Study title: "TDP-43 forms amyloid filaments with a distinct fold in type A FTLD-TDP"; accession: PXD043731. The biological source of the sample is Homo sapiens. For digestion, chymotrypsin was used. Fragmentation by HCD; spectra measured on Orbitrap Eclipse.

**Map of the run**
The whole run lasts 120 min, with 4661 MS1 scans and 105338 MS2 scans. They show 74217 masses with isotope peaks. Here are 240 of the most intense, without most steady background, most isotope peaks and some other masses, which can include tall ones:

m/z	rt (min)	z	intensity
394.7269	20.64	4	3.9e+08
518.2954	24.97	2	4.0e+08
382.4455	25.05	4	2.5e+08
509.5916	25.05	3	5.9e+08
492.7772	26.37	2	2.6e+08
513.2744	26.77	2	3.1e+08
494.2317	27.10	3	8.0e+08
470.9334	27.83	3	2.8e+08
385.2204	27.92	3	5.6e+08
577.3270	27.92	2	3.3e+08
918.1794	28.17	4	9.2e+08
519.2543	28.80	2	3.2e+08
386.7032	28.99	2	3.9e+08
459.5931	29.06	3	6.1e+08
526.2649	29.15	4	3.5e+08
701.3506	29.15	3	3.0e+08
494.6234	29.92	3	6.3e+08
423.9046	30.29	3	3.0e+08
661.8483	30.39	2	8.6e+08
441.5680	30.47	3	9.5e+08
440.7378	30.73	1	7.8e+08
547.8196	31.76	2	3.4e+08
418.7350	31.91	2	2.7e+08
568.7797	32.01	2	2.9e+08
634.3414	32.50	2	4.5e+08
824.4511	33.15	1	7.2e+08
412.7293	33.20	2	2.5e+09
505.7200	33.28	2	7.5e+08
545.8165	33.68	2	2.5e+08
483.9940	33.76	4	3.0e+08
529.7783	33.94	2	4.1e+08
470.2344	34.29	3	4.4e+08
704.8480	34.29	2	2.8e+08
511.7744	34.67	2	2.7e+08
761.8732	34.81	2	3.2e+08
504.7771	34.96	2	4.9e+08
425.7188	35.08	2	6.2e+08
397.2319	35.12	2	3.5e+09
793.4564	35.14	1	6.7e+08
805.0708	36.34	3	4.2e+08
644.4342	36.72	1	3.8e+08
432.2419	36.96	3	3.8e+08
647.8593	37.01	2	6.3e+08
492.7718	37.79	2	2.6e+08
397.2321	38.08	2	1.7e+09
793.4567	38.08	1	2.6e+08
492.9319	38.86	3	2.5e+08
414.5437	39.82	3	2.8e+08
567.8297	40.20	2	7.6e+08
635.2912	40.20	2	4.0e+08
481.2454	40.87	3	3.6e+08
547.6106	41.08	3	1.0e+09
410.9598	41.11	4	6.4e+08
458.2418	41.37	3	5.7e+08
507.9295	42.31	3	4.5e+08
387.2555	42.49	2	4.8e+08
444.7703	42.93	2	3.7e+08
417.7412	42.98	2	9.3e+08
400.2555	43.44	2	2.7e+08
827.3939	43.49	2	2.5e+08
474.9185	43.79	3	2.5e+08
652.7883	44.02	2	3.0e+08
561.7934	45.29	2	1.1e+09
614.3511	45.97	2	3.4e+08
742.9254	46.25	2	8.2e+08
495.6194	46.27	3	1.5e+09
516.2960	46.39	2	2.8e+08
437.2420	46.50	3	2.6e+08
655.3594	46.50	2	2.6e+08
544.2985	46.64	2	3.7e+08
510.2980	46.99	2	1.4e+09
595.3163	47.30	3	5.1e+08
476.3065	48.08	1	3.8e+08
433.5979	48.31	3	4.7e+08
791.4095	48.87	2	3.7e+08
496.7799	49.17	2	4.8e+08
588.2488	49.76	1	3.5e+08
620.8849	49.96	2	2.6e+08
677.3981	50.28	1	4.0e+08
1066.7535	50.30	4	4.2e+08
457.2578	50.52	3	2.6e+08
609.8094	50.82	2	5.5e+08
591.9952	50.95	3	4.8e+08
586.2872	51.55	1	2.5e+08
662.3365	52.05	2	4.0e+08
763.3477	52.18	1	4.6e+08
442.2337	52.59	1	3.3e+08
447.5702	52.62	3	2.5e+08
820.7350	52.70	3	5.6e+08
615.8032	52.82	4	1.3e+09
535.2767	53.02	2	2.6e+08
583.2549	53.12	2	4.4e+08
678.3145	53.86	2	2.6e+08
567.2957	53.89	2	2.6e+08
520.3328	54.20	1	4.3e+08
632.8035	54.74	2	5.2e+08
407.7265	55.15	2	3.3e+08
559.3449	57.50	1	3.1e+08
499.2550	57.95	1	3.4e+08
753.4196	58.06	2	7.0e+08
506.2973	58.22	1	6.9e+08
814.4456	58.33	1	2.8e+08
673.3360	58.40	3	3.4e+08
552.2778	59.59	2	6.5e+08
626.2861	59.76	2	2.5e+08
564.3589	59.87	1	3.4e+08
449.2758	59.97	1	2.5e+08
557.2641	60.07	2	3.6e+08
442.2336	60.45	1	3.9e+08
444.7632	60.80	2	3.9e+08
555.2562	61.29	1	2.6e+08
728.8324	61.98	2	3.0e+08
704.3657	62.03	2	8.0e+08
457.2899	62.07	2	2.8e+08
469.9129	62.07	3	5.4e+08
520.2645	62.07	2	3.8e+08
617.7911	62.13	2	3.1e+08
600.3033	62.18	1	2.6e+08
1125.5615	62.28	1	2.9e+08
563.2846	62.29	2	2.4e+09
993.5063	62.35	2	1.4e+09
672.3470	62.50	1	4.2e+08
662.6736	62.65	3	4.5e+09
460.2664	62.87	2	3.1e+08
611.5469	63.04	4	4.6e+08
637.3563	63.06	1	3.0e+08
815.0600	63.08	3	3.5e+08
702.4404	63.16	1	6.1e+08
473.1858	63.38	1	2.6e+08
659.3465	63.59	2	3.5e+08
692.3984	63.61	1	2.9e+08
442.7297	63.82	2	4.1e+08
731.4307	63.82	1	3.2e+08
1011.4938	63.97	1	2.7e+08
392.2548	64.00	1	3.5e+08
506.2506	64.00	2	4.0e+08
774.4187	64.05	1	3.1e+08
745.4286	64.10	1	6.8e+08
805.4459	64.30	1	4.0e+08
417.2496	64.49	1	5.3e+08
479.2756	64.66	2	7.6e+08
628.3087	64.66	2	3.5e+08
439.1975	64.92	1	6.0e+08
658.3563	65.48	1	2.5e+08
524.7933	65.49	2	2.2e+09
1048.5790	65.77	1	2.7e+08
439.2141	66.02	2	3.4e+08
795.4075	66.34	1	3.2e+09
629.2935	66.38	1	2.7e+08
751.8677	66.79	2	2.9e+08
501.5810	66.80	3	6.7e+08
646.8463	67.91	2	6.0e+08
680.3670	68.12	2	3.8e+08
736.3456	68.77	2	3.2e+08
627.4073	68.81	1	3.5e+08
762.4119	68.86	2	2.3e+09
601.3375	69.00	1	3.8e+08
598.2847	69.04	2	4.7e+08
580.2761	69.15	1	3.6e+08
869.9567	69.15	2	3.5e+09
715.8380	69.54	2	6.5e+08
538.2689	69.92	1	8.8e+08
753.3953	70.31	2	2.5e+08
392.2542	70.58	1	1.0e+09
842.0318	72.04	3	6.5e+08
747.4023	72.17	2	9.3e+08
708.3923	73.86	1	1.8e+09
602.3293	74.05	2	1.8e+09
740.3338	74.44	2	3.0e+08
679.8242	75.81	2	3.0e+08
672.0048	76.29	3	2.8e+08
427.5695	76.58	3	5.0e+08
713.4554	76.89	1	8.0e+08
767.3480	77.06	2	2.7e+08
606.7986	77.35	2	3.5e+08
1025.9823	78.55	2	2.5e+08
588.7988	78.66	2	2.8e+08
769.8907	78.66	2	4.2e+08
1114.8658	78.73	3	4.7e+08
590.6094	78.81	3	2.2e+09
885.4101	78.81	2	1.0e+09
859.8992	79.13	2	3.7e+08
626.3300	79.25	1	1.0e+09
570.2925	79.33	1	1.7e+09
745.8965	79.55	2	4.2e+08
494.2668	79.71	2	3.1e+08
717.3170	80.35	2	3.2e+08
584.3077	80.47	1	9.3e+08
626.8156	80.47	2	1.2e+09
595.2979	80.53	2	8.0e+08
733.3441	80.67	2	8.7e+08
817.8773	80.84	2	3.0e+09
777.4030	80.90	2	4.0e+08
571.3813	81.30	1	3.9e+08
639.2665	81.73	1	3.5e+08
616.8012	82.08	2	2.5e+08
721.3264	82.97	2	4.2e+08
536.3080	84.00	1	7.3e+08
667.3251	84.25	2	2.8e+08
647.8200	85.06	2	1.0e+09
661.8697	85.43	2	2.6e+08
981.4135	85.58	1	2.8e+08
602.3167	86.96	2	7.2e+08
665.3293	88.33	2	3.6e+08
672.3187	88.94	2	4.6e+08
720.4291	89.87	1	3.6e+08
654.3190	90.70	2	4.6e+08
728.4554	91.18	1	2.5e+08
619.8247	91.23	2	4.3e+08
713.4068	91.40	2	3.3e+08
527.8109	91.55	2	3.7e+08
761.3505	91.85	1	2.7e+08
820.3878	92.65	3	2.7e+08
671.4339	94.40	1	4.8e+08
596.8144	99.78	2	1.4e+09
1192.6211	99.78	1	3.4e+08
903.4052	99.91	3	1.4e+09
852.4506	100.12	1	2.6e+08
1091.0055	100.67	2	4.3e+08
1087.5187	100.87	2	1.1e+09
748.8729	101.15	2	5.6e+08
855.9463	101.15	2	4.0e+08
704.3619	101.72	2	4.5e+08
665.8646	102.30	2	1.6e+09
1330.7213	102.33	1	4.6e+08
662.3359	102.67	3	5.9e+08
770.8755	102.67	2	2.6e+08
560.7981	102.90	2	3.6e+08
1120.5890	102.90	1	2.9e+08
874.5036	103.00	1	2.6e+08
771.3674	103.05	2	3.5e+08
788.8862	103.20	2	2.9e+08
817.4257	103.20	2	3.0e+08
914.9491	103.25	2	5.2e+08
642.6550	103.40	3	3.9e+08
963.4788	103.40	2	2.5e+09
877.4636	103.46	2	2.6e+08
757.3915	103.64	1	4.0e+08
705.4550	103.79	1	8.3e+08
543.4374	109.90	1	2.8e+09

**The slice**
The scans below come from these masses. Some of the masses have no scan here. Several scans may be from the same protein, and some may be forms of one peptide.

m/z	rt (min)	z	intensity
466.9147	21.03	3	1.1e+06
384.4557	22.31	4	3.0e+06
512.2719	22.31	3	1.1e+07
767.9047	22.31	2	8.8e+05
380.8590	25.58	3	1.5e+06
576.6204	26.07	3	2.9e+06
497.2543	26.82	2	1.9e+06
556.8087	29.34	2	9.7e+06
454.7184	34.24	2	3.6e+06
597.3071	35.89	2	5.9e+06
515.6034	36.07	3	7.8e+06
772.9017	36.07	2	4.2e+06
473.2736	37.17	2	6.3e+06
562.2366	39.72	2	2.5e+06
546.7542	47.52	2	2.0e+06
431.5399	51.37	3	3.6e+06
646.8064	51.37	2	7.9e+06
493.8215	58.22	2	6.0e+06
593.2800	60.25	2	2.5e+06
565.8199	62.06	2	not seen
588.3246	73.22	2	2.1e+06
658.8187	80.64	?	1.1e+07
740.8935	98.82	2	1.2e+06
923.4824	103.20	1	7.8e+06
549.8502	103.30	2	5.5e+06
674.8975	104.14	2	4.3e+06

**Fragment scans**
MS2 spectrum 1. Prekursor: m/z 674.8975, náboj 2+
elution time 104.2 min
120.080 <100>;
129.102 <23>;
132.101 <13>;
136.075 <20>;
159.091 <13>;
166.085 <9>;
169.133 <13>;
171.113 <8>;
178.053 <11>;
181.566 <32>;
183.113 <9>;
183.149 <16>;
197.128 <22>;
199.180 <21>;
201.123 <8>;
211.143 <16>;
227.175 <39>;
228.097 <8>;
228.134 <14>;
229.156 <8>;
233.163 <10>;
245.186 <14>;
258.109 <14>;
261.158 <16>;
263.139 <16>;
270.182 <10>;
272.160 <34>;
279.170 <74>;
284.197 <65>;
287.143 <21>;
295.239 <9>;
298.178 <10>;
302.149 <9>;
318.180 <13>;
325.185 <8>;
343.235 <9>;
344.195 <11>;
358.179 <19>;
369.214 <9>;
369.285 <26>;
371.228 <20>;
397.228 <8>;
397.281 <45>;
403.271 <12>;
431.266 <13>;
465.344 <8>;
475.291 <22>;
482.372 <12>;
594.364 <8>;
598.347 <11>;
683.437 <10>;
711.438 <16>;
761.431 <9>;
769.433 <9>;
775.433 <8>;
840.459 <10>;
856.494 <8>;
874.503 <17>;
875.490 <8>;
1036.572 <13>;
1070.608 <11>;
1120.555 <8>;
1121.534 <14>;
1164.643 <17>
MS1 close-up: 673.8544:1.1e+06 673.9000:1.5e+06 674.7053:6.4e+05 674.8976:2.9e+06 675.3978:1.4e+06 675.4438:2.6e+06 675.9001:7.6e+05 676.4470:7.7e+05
Peptide call: TGLVIGGLYPVFL
Estimated confidence: high
Peak labels: 120.080 = Imm-F, 132.101 = y1, 136.075 = Imm-Y, 228.134 = internal IGG, 261.158 = y2-H2O, 270.182 = internal GLV, 272.160 = b3, 279.170 = y2, 343.235 = a4, 344.195 = internal PVF, 371.228 = b4, 475.291 = y4, 711.438 = b8, 856.494 = b9-H2O, 874.503 = b9

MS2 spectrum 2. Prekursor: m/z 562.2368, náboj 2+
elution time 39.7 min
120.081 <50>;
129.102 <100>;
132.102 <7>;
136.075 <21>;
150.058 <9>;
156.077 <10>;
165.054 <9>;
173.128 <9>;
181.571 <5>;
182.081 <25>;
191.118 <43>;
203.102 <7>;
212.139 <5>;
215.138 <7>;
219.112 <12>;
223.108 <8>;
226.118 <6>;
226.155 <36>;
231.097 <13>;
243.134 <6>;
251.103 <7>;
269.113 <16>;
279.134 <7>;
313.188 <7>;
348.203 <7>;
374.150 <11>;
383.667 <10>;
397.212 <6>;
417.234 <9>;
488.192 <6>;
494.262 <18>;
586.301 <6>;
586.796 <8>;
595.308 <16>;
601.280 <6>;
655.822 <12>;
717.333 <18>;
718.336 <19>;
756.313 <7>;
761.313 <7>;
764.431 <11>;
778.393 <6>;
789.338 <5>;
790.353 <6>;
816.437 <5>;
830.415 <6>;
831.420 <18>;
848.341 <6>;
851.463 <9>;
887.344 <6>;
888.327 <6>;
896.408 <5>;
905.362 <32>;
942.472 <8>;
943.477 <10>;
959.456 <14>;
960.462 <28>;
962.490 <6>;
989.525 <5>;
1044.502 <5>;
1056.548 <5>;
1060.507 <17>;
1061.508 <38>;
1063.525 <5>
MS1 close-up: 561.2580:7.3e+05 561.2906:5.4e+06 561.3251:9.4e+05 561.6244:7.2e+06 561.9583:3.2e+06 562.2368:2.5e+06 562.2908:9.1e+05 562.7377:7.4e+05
Peptide call: AFGSC[Carbamidomethyl]INHSM
Estimated confidence: high
Peak labels: 120.081 = Imm-F, 150.058 = y1, 191.118 = a2, 219.112 = b2, 374.150 = y3, 488.192 = y4, 601.280 = y5, 761.313 = y6, 848.341 = y7, 887.344 = y8-H2O, 888.327 = y8-NH3, 905.362 = y8

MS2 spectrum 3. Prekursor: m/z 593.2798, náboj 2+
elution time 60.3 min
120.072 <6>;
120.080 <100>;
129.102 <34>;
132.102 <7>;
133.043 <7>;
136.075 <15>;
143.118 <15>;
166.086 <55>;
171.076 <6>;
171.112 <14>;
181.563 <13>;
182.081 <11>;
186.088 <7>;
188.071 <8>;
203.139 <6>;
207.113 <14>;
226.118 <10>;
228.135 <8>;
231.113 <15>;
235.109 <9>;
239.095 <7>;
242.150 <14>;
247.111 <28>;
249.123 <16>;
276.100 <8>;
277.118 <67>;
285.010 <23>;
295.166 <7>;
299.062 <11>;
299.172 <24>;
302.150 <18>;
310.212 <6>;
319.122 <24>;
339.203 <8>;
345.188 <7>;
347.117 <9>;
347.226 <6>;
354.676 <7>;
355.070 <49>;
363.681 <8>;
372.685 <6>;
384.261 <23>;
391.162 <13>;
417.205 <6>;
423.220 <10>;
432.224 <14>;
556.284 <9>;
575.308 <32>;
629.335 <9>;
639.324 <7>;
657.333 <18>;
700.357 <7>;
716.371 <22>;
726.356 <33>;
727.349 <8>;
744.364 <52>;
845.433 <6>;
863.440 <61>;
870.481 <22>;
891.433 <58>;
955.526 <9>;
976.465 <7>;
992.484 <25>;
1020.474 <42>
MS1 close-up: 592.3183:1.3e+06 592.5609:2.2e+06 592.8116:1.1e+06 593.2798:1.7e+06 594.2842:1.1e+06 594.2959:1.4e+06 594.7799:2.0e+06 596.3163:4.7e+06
Peptide call: TSRGPGTSFEF
Estimated confidence: high
Peak labels: 120.080 = Imm-F, 166.086 = y1, 171.076 = b2-H2O, 277.118 = y2-H2O, 345.188 = b3, 363.681 = b8-H2O^2+, 372.685 = b8^2+, 556.284 = b6, 629.335 = a7, 639.324 = b7-H2O, 657.333 = b7, 716.371 = a8, 726.356 = b8-H2O, 744.364 = b8, 863.440 = a9, 891.433 = b9, 992.484 = a10, 1020.474 = b10

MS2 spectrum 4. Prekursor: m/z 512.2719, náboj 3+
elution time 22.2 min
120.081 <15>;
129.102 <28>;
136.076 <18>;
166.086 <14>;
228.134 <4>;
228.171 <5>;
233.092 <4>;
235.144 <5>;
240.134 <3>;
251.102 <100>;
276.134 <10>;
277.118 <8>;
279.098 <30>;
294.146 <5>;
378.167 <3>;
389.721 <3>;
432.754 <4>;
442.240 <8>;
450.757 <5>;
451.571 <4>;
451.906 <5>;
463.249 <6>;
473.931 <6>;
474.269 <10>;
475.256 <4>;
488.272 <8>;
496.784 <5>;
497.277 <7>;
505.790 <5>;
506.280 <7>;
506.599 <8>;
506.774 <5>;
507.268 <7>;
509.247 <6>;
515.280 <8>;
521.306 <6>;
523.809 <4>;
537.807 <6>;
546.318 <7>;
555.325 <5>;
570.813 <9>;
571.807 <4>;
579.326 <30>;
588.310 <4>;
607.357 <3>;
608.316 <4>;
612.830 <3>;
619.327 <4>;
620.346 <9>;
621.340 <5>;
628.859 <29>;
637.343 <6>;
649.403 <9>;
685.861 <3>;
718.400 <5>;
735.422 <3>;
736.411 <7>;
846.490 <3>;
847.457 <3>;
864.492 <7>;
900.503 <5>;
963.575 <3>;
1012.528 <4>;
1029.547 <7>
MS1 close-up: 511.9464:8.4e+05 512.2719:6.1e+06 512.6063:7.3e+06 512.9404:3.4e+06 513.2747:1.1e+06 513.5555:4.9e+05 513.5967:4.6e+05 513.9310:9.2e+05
Peptide call: DYVKEGGHKKVQF
Estimated confidence: high
Peak labels: 120.081 = Imm-F, 136.076 = Imm-Y, 166.086 = y1, 228.134 = internal VQ, 228.171 = internal VK, 251.102 = a2, 276.134 = y2-H2O, 277.118 = y2-NH3, 279.098 = b2, 294.146 = y2, 378.167 = b3, 442.240 = y8-NH3^2+, 450.757 = y8^2+, 473.931 = y12^3+, 474.269 = y12^3+ isotope, 506.599 = precursor-NH3^3+, 515.280 = y9^2+, 521.306 = y4, 570.813 = y10-NH3^2+, 571.807 = b10^2+, 579.326 = y10^2+, 612.830 = b11-NH3^2+, 620.346 = y11-NH3^2+, 621.340 = b11^2+, 628.859 = y11^2+, 649.403 = y5, 900.503 = y8, 1012.528 = y9-NH3, 1029.547 = y9

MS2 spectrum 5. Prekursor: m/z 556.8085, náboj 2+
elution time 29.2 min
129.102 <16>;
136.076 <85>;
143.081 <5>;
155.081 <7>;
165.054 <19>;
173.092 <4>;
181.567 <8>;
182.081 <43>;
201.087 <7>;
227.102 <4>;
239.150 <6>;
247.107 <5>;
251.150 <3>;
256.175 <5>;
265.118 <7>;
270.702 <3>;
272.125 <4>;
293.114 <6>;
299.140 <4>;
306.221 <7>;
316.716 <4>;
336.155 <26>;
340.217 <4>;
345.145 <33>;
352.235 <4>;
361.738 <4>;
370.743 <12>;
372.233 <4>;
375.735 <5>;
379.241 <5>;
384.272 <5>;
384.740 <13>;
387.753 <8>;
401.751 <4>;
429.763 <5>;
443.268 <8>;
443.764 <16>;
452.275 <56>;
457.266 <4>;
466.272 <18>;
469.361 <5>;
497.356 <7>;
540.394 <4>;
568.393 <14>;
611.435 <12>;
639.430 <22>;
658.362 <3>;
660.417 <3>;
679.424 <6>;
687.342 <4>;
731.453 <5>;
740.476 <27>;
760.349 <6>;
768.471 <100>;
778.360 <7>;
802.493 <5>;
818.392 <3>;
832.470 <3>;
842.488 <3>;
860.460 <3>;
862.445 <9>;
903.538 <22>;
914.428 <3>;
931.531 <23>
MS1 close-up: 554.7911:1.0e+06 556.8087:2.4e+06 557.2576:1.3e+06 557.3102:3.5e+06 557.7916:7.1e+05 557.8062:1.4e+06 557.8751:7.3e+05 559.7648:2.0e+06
Peptide call: VRKIAAEYY
Estimated confidence: high
Peak labels: 136.076 = Imm-Y, 143.081 = internal AA, 173.092 = internal AE-CO, 182.081 = y1, 201.087 = internal AE, 239.150 = b2-NH3, 256.175 = b2, 265.118 = internal EY-CO, 272.125 = internal AAE, 293.114 = internal EY, 345.145 = y2, 375.735 = b7-H2O^2+, 384.272 = b3, 384.740 = b7^2+, 457.266 = b8-H2O^2+, 466.272 = b8^2+, 469.361 = a4, 497.356 = b4, 540.394 = a5, 568.393 = b5, 611.435 = a6, 639.430 = b6, 740.476 = a7, 768.471 = b7, 903.538 = a8, 931.531 = b8

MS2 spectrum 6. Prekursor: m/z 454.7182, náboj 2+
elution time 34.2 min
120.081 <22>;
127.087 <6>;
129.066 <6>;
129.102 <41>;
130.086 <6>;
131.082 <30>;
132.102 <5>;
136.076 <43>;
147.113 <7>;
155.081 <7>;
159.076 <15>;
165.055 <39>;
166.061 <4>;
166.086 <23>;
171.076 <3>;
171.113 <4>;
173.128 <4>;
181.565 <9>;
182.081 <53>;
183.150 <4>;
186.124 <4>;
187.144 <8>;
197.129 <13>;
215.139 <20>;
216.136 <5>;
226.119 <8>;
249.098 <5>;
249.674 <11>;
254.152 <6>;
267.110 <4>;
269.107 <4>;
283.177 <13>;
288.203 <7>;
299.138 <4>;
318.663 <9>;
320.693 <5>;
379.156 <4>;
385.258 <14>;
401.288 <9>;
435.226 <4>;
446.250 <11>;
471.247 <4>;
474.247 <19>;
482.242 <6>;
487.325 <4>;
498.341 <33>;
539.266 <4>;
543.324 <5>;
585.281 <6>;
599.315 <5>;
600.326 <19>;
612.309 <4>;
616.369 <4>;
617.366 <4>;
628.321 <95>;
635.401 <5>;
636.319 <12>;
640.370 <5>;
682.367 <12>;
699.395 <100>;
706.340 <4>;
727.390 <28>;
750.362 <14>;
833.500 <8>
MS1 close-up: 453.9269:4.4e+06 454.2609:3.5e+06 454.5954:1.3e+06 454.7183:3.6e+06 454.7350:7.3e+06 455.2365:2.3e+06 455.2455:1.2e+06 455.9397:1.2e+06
Peptide call: SAGGPGKGMF
Estimated confidence: high
Peak labels: 120.081 = Imm-F, 131.082 = a2, 159.076 = b2, 166.086 = y1, 318.663 = y6^2+, 482.242 = y4, 539.266 = y5, 612.309 = b8, 636.319 = y6, 750.362 = y8

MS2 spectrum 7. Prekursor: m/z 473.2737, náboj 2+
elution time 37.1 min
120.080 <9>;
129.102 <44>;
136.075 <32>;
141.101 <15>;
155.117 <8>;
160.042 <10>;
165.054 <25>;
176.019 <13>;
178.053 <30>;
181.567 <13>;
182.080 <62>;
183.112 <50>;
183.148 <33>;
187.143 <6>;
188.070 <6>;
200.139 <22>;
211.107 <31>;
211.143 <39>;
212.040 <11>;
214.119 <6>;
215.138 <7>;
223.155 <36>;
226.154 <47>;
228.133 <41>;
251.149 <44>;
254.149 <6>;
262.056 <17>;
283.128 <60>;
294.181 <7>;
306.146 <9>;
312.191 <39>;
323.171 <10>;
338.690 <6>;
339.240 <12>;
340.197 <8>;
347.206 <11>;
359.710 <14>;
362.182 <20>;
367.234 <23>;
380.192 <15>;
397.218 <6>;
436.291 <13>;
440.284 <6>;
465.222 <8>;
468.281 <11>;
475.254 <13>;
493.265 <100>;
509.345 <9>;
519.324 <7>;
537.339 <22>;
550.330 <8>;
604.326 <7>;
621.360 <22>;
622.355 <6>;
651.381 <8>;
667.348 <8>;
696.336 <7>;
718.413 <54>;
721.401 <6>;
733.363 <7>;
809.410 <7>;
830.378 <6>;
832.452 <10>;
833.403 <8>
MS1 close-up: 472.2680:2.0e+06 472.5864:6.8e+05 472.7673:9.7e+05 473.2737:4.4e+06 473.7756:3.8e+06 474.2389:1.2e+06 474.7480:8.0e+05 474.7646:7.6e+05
Peptide call: INPKPITY
Estimated confidence: high
Peak labels: 136.075 = Imm-Y, 182.080 = y1, 200.139 = a2, 211.107 = b2-NH3, 228.133 = b2, 283.128 = y2, 294.181 = internal PIT-H2O, 312.191 = internal PIT, 339.240 = internal KPI, 340.197 = internal NPK, 359.710 = y6^2+, 436.291 = internal PKPI, 440.284 = internal KPIT, 475.254 = y4-H2O, 493.265 = y4, 537.339 = internal PKPIT, 550.330 = b5, 604.326 = y5-NH3, 621.360 = y5, 718.413 = y6, 832.452 = y7

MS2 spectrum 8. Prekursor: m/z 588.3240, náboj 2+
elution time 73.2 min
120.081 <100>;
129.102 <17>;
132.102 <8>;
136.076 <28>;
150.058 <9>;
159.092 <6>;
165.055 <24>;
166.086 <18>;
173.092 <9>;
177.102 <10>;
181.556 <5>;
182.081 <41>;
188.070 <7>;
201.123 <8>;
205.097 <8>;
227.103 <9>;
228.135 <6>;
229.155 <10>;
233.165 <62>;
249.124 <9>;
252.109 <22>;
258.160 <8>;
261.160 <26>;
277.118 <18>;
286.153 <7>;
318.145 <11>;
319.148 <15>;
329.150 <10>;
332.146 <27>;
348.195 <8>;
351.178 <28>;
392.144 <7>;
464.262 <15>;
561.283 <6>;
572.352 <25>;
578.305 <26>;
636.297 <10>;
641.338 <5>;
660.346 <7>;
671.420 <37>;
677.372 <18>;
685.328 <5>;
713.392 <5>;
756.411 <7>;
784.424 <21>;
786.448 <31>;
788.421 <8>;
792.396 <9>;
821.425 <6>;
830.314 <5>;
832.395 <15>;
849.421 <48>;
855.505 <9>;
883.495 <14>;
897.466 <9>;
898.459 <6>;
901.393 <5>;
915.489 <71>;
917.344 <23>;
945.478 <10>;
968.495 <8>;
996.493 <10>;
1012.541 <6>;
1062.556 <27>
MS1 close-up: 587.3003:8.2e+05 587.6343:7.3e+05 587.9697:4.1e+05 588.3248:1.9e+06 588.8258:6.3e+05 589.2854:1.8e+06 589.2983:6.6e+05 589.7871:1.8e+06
Peptide call: IFEDVGRQVL
Estimated confidence: high
Peak labels: 120.081 = Imm-F, 132.102 = y1, 233.165 = a2, 261.160 = b2, 392.144 = internal FED, 572.352 = y5, 671.420 = y6, 786.448 = y7, 898.459 = y8-NH3, 915.489 = y8, 945.478 = b8, 1062.556 = y9

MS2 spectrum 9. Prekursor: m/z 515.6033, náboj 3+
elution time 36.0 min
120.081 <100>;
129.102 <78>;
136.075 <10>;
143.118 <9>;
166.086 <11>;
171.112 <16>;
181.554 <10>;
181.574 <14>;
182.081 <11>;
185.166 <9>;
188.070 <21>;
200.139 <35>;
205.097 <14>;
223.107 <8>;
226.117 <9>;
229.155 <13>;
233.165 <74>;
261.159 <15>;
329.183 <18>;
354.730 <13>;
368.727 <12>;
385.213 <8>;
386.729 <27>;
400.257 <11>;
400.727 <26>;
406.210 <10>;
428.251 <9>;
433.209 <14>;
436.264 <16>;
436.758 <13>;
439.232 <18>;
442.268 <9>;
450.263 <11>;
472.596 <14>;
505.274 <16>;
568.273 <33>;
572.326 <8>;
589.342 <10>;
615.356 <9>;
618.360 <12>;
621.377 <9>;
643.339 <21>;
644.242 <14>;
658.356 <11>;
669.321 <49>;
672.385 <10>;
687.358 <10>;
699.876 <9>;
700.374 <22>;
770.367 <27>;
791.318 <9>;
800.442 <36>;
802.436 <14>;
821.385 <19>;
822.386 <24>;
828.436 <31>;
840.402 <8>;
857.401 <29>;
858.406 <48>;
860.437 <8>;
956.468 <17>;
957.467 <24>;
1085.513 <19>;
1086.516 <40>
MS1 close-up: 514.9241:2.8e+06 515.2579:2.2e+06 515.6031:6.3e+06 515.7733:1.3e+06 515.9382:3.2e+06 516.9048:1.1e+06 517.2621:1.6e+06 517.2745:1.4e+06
Peptide call: FIAKEVSTTERTY
Estimated confidence: high
Peak labels: 120.081 = Imm-F, 136.075 = Imm-Y, 182.081 = y1, 233.165 = a2, 261.159 = b2, 329.183 = internal AKE, 428.251 = internal AKEV, 439.232 = y3, 442.268 = internal IAKE, 568.273 = y4, 589.342 = b5, 669.321 = y5, 770.367 = y6, 857.401 = y7, 956.468 = y8, 1085.513 = y9

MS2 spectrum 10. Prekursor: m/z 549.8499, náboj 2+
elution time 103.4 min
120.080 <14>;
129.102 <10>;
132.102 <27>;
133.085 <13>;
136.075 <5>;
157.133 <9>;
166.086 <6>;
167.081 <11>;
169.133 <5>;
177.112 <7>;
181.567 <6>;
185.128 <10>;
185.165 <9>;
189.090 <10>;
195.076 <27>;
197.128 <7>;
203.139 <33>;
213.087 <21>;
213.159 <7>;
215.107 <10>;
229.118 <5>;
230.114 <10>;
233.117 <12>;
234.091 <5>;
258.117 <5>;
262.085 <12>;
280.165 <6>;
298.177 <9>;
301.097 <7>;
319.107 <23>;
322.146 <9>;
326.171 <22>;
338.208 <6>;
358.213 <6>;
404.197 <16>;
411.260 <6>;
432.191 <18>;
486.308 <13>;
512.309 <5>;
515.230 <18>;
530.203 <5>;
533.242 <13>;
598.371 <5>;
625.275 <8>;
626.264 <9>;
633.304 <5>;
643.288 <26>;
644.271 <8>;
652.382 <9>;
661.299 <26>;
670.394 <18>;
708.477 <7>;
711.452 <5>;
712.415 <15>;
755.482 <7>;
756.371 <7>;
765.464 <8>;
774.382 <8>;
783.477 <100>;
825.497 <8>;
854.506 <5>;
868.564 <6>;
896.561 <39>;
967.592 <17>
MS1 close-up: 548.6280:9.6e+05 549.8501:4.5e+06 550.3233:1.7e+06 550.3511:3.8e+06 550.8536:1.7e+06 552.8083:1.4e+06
Peptide call: KPFLPSIIAL
Estimated confidence: high
Peak labels: 120.080 = Imm-F, 132.102 = y1, 185.128 = y2-H2O, 203.139 = y2, 280.165 = internal LPS-H2O, 298.177 = internal LPS, 358.213 = internal PFL, 411.260 = internal LPSI, 486.308 = b4, 652.382 = b6-H2O, 670.394 = b6, 755.482 = a7, 765.464 = b7-H2O, 783.477 = b7, 868.564 = a8, 896.561 = b8, 967.592 = b9

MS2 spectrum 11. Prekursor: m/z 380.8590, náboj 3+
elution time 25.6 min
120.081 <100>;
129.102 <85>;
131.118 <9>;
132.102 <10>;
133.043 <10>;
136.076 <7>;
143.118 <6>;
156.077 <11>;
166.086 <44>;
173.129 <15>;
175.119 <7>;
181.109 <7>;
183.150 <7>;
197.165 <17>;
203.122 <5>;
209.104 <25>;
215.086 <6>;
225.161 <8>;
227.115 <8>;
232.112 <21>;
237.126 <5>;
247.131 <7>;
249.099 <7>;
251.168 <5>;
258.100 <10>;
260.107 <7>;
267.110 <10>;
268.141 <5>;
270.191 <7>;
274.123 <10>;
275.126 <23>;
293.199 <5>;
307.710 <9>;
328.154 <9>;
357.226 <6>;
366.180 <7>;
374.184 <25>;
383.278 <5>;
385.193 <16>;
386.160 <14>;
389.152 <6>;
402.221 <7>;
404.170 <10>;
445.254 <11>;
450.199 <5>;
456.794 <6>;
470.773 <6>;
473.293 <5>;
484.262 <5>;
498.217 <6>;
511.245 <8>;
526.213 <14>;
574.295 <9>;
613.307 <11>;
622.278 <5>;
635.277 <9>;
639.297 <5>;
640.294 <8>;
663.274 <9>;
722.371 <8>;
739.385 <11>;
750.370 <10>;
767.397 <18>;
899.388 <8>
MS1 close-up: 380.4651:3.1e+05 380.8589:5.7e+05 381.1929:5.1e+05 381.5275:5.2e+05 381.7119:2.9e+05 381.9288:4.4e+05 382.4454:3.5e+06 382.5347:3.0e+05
Peptide call: KIC[Carbamidomethyl]VEHHAF
Estimated confidence: high
Peak labels: 120.081 = Imm-F, 133.043 = Imm-C(cam), 166.086 = y1, 225.161 = b2-NH3, 237.126 = y2, 366.180 = internal VEH, 374.184 = y3, 385.193 = b3-NH3, 386.160 = internal EHH-H2O, 389.152 = internal C[Carbamidomethyl]VE, 402.221 = b3, 404.170 = internal EHH, 450.199 = y7^2+, 484.262 = b4-NH3, 511.245 = y4, 526.213 = internal C[Carbamidomethyl]VEH, 613.307 = b5-NH3, 622.278 = y5-H2O, 640.294 = y5, 750.370 = b6-NH3, 767.397 = b6, 899.388 = y7

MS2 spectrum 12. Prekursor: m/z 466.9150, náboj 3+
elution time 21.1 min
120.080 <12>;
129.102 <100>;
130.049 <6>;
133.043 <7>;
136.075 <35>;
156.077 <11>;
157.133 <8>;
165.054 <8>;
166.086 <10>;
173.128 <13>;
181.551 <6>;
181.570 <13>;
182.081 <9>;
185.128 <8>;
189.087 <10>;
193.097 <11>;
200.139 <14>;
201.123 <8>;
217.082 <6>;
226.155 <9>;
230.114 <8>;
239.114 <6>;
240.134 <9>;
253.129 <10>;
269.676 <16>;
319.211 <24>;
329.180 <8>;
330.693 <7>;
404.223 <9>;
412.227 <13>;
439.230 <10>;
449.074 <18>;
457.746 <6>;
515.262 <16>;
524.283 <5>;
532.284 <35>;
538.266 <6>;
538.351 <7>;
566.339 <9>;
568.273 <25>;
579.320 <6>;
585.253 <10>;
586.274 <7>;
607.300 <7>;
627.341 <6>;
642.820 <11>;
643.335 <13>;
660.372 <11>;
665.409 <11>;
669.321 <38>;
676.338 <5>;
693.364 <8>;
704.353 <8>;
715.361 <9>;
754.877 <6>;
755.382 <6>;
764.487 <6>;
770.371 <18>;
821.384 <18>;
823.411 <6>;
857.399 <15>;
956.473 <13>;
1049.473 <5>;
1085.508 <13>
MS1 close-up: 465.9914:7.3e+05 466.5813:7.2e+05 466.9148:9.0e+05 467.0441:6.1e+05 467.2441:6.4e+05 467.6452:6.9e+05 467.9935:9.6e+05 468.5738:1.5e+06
Peptide call: IAKEVSTTERTY with an M+1 precursor
Estimated confidence: high
Peak labels: 136.075 = Imm-Y, 157.133 = a2, 182.081 = y1, 185.128 = b2, 329.180 = internal AKE, 439.230 = y3, 568.273 = y4, 607.300 = y10^2+, 642.820 = y11^2+, 669.321 = y5, 770.371 = y6, 857.399 = y7, 956.473 = y8, 1085.508 = y9

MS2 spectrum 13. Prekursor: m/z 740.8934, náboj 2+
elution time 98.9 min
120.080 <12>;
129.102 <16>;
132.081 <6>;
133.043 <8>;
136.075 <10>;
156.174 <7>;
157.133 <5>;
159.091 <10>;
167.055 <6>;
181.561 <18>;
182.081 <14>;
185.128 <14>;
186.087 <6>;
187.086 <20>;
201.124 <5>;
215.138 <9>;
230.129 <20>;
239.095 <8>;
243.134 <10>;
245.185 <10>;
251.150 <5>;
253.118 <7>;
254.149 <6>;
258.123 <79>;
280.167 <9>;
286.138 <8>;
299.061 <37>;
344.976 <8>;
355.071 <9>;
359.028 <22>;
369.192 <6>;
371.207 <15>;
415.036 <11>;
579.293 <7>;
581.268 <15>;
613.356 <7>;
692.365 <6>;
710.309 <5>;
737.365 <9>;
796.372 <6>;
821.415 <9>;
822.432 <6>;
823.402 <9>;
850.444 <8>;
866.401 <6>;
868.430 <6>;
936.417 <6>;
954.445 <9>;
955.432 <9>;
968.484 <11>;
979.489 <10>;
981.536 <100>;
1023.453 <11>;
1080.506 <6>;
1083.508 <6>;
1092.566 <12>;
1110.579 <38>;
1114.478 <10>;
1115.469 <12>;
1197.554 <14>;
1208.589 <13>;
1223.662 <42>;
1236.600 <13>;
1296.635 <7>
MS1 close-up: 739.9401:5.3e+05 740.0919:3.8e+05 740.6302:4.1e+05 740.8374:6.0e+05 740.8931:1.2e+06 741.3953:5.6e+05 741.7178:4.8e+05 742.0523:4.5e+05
Peptide call: AWLEPDRPN[Deamidated]GVIL
Estimated confidence: fairly high
Peak labels: 159.091 = Imm-W, 215.138 = internal LE-CO, 230.129 = a2, 243.134 = internal LE, 245.185 = y2, 258.123 = b2, 371.207 = b3, 579.293 = b5-H2O, 581.268 = internal PDRPN[Deamidated], 613.356 = y6, 868.430 = b7, 981.536 = y9, 1080.506 = b9, 1092.566 = y10-H2O, 1110.579 = y10, 1223.662 = y11, 1236.600 = b11

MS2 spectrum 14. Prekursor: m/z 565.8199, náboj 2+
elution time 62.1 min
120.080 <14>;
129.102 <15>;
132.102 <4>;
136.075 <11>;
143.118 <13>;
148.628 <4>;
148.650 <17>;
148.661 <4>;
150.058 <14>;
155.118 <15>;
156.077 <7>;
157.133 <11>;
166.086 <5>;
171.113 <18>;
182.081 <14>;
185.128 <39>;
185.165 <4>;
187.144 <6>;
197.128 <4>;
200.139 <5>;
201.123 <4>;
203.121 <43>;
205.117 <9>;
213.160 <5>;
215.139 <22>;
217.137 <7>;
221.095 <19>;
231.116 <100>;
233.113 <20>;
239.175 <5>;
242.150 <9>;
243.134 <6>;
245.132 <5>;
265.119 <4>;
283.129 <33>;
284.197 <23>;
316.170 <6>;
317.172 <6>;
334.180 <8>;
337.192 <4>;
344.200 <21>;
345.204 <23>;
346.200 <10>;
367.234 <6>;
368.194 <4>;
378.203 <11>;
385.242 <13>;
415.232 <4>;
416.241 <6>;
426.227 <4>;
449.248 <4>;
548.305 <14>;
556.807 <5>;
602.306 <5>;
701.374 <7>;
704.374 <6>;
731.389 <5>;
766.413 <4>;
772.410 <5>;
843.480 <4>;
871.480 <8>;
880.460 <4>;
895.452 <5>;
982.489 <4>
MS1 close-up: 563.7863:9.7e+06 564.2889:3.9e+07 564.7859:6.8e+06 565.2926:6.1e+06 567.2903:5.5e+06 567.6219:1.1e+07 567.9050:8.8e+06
Peptide call: GLPVHGGPGVQL
Estimated confidence: fairly high
Peak labels: 132.102 = y1, 143.118 = a2, 171.113 = b2, 242.150 = y2-H2O, 243.134 = y2-NH3, 367.234 = b4, 772.410 = b9, 843.480 = a10, 871.480 = b10

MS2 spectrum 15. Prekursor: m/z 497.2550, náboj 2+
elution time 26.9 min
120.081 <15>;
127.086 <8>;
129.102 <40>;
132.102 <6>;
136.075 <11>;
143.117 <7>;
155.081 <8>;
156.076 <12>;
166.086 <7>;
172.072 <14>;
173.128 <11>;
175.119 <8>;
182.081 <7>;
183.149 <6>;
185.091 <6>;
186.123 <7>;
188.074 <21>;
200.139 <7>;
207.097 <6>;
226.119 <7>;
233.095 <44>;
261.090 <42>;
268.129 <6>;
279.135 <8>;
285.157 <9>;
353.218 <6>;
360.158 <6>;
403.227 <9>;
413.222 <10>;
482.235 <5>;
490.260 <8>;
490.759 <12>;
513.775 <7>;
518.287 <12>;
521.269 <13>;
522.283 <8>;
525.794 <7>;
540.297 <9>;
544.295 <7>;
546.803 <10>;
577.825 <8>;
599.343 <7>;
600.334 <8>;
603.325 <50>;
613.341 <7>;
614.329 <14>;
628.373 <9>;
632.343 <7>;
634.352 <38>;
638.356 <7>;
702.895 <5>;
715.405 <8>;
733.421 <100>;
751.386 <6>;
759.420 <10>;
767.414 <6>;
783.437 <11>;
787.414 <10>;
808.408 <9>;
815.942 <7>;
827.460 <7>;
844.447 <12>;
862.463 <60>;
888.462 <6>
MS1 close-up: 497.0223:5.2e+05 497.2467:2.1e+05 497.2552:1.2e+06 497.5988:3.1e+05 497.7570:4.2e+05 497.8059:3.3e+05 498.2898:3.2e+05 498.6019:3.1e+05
Peptide call: MEVIRSATS
Estimated confidence: high
Peak labels: 207.097 = y2, 233.095 = a2, 261.090 = b2, 360.158 = b3, 521.269 = y5, 634.352 = y6, 715.405 = y7-H2O, 733.421 = y7, 759.420 = a7, 787.414 = b7, 844.447 = y8-H2O, 862.463 = y8, 888.462 = b8

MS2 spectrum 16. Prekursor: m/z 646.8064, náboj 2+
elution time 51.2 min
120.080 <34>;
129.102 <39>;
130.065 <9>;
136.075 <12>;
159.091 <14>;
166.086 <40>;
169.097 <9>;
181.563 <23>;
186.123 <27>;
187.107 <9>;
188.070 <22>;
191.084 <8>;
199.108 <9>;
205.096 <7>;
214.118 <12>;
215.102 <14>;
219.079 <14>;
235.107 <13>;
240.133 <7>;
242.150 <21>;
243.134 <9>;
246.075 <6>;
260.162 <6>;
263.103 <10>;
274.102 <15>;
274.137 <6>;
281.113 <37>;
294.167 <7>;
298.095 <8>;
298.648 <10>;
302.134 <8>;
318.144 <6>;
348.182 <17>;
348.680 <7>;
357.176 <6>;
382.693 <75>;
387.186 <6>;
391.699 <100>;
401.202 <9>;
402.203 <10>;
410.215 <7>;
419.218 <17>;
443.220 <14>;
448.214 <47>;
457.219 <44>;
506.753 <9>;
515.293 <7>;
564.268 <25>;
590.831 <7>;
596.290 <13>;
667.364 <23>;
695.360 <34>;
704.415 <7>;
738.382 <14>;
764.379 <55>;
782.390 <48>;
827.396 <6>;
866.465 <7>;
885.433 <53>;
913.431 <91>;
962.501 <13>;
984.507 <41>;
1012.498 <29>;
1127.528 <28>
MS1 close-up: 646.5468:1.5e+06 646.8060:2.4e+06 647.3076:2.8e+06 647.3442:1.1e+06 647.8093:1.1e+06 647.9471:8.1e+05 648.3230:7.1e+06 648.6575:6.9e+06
Peptide call: HRNTSVSMVDF
Estimated confidence: high
Peak labels: 120.080 = Imm-F, 166.086 = y1, 169.097 = internal SV-H2O, 187.107 = internal SV, 191.084 = internal SM-CO, 215.102 = internal VD, 219.079 = internal SM, 263.103 = y2-H2O, 281.113 = y2, 294.167 = b2, 298.648 = b5^2+, 348.182 = b6^2+, 382.693 = b7-H2O^2+, 391.699 = b7^2+, 448.214 = b8-H2O^2+, 457.219 = b8^2+, 506.753 = b9^2+, 564.268 = b10^2+, 596.290 = b5, 667.364 = a6, 695.360 = b6, 764.379 = b7-H2O, 782.390 = b7, 885.433 = a8, 913.431 = b8, 984.507 = a9, 1012.498 = b9, 1127.528 = b10

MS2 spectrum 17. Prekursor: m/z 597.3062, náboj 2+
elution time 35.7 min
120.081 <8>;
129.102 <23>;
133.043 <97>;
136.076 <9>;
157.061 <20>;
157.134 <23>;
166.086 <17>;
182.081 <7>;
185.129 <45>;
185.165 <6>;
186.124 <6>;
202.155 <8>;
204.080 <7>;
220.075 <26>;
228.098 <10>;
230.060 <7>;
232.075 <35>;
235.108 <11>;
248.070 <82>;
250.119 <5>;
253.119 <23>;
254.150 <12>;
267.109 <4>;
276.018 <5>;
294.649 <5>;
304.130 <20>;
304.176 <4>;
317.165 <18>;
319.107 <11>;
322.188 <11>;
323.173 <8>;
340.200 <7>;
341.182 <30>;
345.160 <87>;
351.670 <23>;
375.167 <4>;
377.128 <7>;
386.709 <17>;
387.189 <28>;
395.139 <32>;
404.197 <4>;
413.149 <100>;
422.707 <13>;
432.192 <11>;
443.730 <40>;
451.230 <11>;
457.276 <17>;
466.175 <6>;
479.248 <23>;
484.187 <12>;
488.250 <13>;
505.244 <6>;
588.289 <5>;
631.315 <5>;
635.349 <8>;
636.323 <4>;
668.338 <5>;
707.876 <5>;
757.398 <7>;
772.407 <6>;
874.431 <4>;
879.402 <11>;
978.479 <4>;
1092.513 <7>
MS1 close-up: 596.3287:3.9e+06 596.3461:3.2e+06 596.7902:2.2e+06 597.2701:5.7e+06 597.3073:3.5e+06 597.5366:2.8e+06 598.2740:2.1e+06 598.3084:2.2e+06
Peptide call: AIHEIAHNAAF
Estimated confidence: high
Peak labels: 120.081 = Imm-F, 157.134 = a2, 166.086 = y1, 185.129 = b2, 304.176 = b3-H2O, 322.188 = b3, 386.709 = b7^2+, 443.730 = b8^2+, 451.230 = b4, 479.248 = b9^2+, 505.244 = y9^2+, 635.349 = b6, 772.407 = b7

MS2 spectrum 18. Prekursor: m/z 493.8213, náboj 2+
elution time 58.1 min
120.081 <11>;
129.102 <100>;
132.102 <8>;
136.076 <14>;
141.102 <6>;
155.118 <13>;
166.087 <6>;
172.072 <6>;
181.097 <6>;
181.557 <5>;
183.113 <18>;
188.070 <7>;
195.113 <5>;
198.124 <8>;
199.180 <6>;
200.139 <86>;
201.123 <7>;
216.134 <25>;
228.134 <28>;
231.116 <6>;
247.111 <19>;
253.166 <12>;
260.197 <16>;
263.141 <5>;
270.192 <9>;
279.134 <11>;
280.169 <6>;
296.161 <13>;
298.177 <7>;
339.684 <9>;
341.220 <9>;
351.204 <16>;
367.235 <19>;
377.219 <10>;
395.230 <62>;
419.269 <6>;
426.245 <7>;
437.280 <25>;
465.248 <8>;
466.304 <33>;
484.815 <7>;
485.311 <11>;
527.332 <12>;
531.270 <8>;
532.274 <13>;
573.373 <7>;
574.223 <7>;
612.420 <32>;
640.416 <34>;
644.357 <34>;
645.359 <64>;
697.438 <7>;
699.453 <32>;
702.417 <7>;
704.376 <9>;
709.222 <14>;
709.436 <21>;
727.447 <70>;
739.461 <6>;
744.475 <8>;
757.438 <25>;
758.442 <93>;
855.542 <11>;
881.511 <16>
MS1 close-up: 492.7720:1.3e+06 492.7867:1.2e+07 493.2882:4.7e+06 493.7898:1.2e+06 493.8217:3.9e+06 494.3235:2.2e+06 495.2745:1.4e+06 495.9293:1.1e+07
Peptide call: IRLGSLSKL
Estimated confidence: high
Peak labels: 132.102 = y1, 253.166 = b2-NH3, 260.197 = y2, 270.192 = b2, 419.269 = b8-H2O^2+, 437.280 = y8^2+, 484.815 = precursor-H2O^2+, 485.311 = precursor-NH3^2+, 527.332 = b5, 612.420 = a6, 640.416 = b6, 699.453 = a7, 709.436 = b7-H2O, 727.447 = b7, 855.542 = b8

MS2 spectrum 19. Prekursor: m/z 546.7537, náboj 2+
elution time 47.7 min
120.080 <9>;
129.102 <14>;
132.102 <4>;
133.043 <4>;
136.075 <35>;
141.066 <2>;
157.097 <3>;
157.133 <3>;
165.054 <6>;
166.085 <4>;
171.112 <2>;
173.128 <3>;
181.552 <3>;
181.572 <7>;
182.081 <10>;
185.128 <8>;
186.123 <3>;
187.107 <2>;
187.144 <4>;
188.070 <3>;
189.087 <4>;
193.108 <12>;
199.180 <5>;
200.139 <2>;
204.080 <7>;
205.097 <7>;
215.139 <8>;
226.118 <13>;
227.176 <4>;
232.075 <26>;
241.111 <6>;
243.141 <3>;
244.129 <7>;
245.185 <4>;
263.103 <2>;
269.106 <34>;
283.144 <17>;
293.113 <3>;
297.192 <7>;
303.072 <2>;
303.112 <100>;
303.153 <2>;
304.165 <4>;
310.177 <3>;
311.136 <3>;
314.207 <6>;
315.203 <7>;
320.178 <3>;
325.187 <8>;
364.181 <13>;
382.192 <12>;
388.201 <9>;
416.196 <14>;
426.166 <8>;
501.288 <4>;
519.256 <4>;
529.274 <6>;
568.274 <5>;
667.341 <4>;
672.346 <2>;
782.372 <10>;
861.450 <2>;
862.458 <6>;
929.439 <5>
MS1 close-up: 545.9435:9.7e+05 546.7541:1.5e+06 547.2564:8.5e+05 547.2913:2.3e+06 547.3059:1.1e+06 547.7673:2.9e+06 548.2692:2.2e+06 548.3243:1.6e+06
Peptide call: YFDVGSNKY
Estimated confidence: fairly high
Peak labels: 120.080 = Imm-F, 136.075 = Imm-Y, 182.081 = y1, 226.118 = internal VGS-H2O, 244.129 = internal VGS, 283.144 = a2, 310.177 = y2, 311.136 = b2, 426.166 = b3, 568.274 = y5, 667.341 = y6, 782.372 = y7, 929.439 = y8

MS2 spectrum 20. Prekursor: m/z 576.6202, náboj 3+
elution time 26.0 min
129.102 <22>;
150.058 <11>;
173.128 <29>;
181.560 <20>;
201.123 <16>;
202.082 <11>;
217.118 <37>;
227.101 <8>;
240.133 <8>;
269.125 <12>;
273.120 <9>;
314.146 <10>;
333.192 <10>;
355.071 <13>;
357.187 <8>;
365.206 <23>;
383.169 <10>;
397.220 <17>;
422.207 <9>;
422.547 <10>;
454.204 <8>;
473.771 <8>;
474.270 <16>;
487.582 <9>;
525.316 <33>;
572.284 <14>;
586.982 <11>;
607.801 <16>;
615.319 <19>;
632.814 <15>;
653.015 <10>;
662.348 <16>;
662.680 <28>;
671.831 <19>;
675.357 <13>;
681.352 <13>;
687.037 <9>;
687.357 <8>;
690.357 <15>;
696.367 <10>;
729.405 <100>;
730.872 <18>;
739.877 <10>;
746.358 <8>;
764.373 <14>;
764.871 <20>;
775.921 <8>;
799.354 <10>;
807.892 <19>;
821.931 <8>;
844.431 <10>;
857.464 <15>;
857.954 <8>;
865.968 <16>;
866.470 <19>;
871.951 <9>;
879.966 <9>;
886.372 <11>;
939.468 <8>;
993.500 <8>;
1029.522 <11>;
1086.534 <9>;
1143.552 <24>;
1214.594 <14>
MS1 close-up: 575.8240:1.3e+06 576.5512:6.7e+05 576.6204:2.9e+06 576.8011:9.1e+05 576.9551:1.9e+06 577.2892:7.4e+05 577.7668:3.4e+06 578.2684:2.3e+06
Peptide call: LSGGAGAAGGGGADPGNKKW
Estimated confidence: high
Peak labels: 173.128 = a2, 201.123 = b2, 202.082 = internal SGG, 240.133 = b3-H2O, 269.125 = internal PGN, 273.120 = internal SGGA, 333.192 = y2, 365.206 = y6^2+, 397.220 = internal PGNK, 525.316 = internal PGNKK, 572.284 = y12^2+, 607.801 = y13^2+, 615.319 = y5-NH3, 671.831 = y15^2+, 729.405 = y6, 764.373 = y18^2+, 764.871 = y18^2+ isotope, 807.892 = y19^2+, 844.431 = y7, 1029.522 = y10, 1086.534 = y11, 1143.552 = y12, 1214.594 = y13

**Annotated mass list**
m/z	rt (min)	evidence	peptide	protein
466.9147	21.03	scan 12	IAKEVSTTERTY with an M+1 precursor	FARP1
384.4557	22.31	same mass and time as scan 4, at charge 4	DYVKEGGHKKVQF	FARP1
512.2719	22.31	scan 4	DYVKEGGHKKVQF	FARP1
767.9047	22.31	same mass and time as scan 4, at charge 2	DYVKEGGHKKVQF	FARP1
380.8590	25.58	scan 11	KIC[Carbamidomethyl]VEHHAF	FARP1
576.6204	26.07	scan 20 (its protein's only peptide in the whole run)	LSGGAGAAGGGGADPGNKKW	YY1 (rests on one peptide)
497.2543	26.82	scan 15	MEVIRSATS	FARP1
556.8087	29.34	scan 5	VRKIAAEYY	DEGS1
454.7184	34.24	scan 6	SAGGPGKGMF	PMPCA
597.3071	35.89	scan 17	AIHEIAHNAAF	DEGS1
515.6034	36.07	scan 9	FIAKEVSTTERTY	FARP1
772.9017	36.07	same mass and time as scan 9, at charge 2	FIAKEVSTTERTY	FARP1
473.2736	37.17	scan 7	INPKPITY	DEGS1
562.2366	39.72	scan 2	AFGSC[Carbamidomethyl]INHSM	DEGS1
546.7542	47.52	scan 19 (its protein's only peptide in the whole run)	YFDVGSNKY	PURG (rests on one peptide)
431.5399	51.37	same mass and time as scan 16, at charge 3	HRNTSVSMVDF	FARP1
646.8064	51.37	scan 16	HRNTSVSMVDF	FARP1
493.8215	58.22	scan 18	IRLGSLSKL	FARP1
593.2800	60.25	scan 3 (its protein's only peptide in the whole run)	TSRGPGTSFEF	PARK7 (rests on one peptide)
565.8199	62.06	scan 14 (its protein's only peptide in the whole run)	GLPVHGGPGVQL	RPUSD4 (rests on one peptide)
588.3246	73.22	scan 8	IFEDVGRQVL	PMPCA
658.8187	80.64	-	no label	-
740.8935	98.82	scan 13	AWLEPDRPN[Deamidated]GVIL	EPHA4
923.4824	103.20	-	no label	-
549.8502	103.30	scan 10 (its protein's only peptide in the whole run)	KPFLPSIIAL	XPO6 (rests on one peptide)
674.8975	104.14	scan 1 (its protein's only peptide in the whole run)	TGLVIGGLYPVFL	TMEM126A (rests on one peptide)

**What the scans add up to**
- Scans 2, 5, 7 and 17: 4 peptides of Sphingolipid delta(4)-desaturase DES1 (DEGS1, O15121). These scans cover residues 75-84, 87-97, 177-184 and 276-284 of its 323 residues.
- Scans 4, 9, 11, 12, 15, 16 and 18: 7 peptides of FERM, ARHGEF and pleckstrin domain-containing protein 1 (FARP1, Q9Y4F1). These scans cover residues 307-315, 349-361, 543-555, 761-769, 917-927 and 1021-1029 of its 1045 residues.
- Scans 6 and 8: 2 peptides of Mitochondrial-processing peptidase subunit alpha (PMPCA, Q10713). These scans cover residues 351-360 and 445-454 of its 525 residues.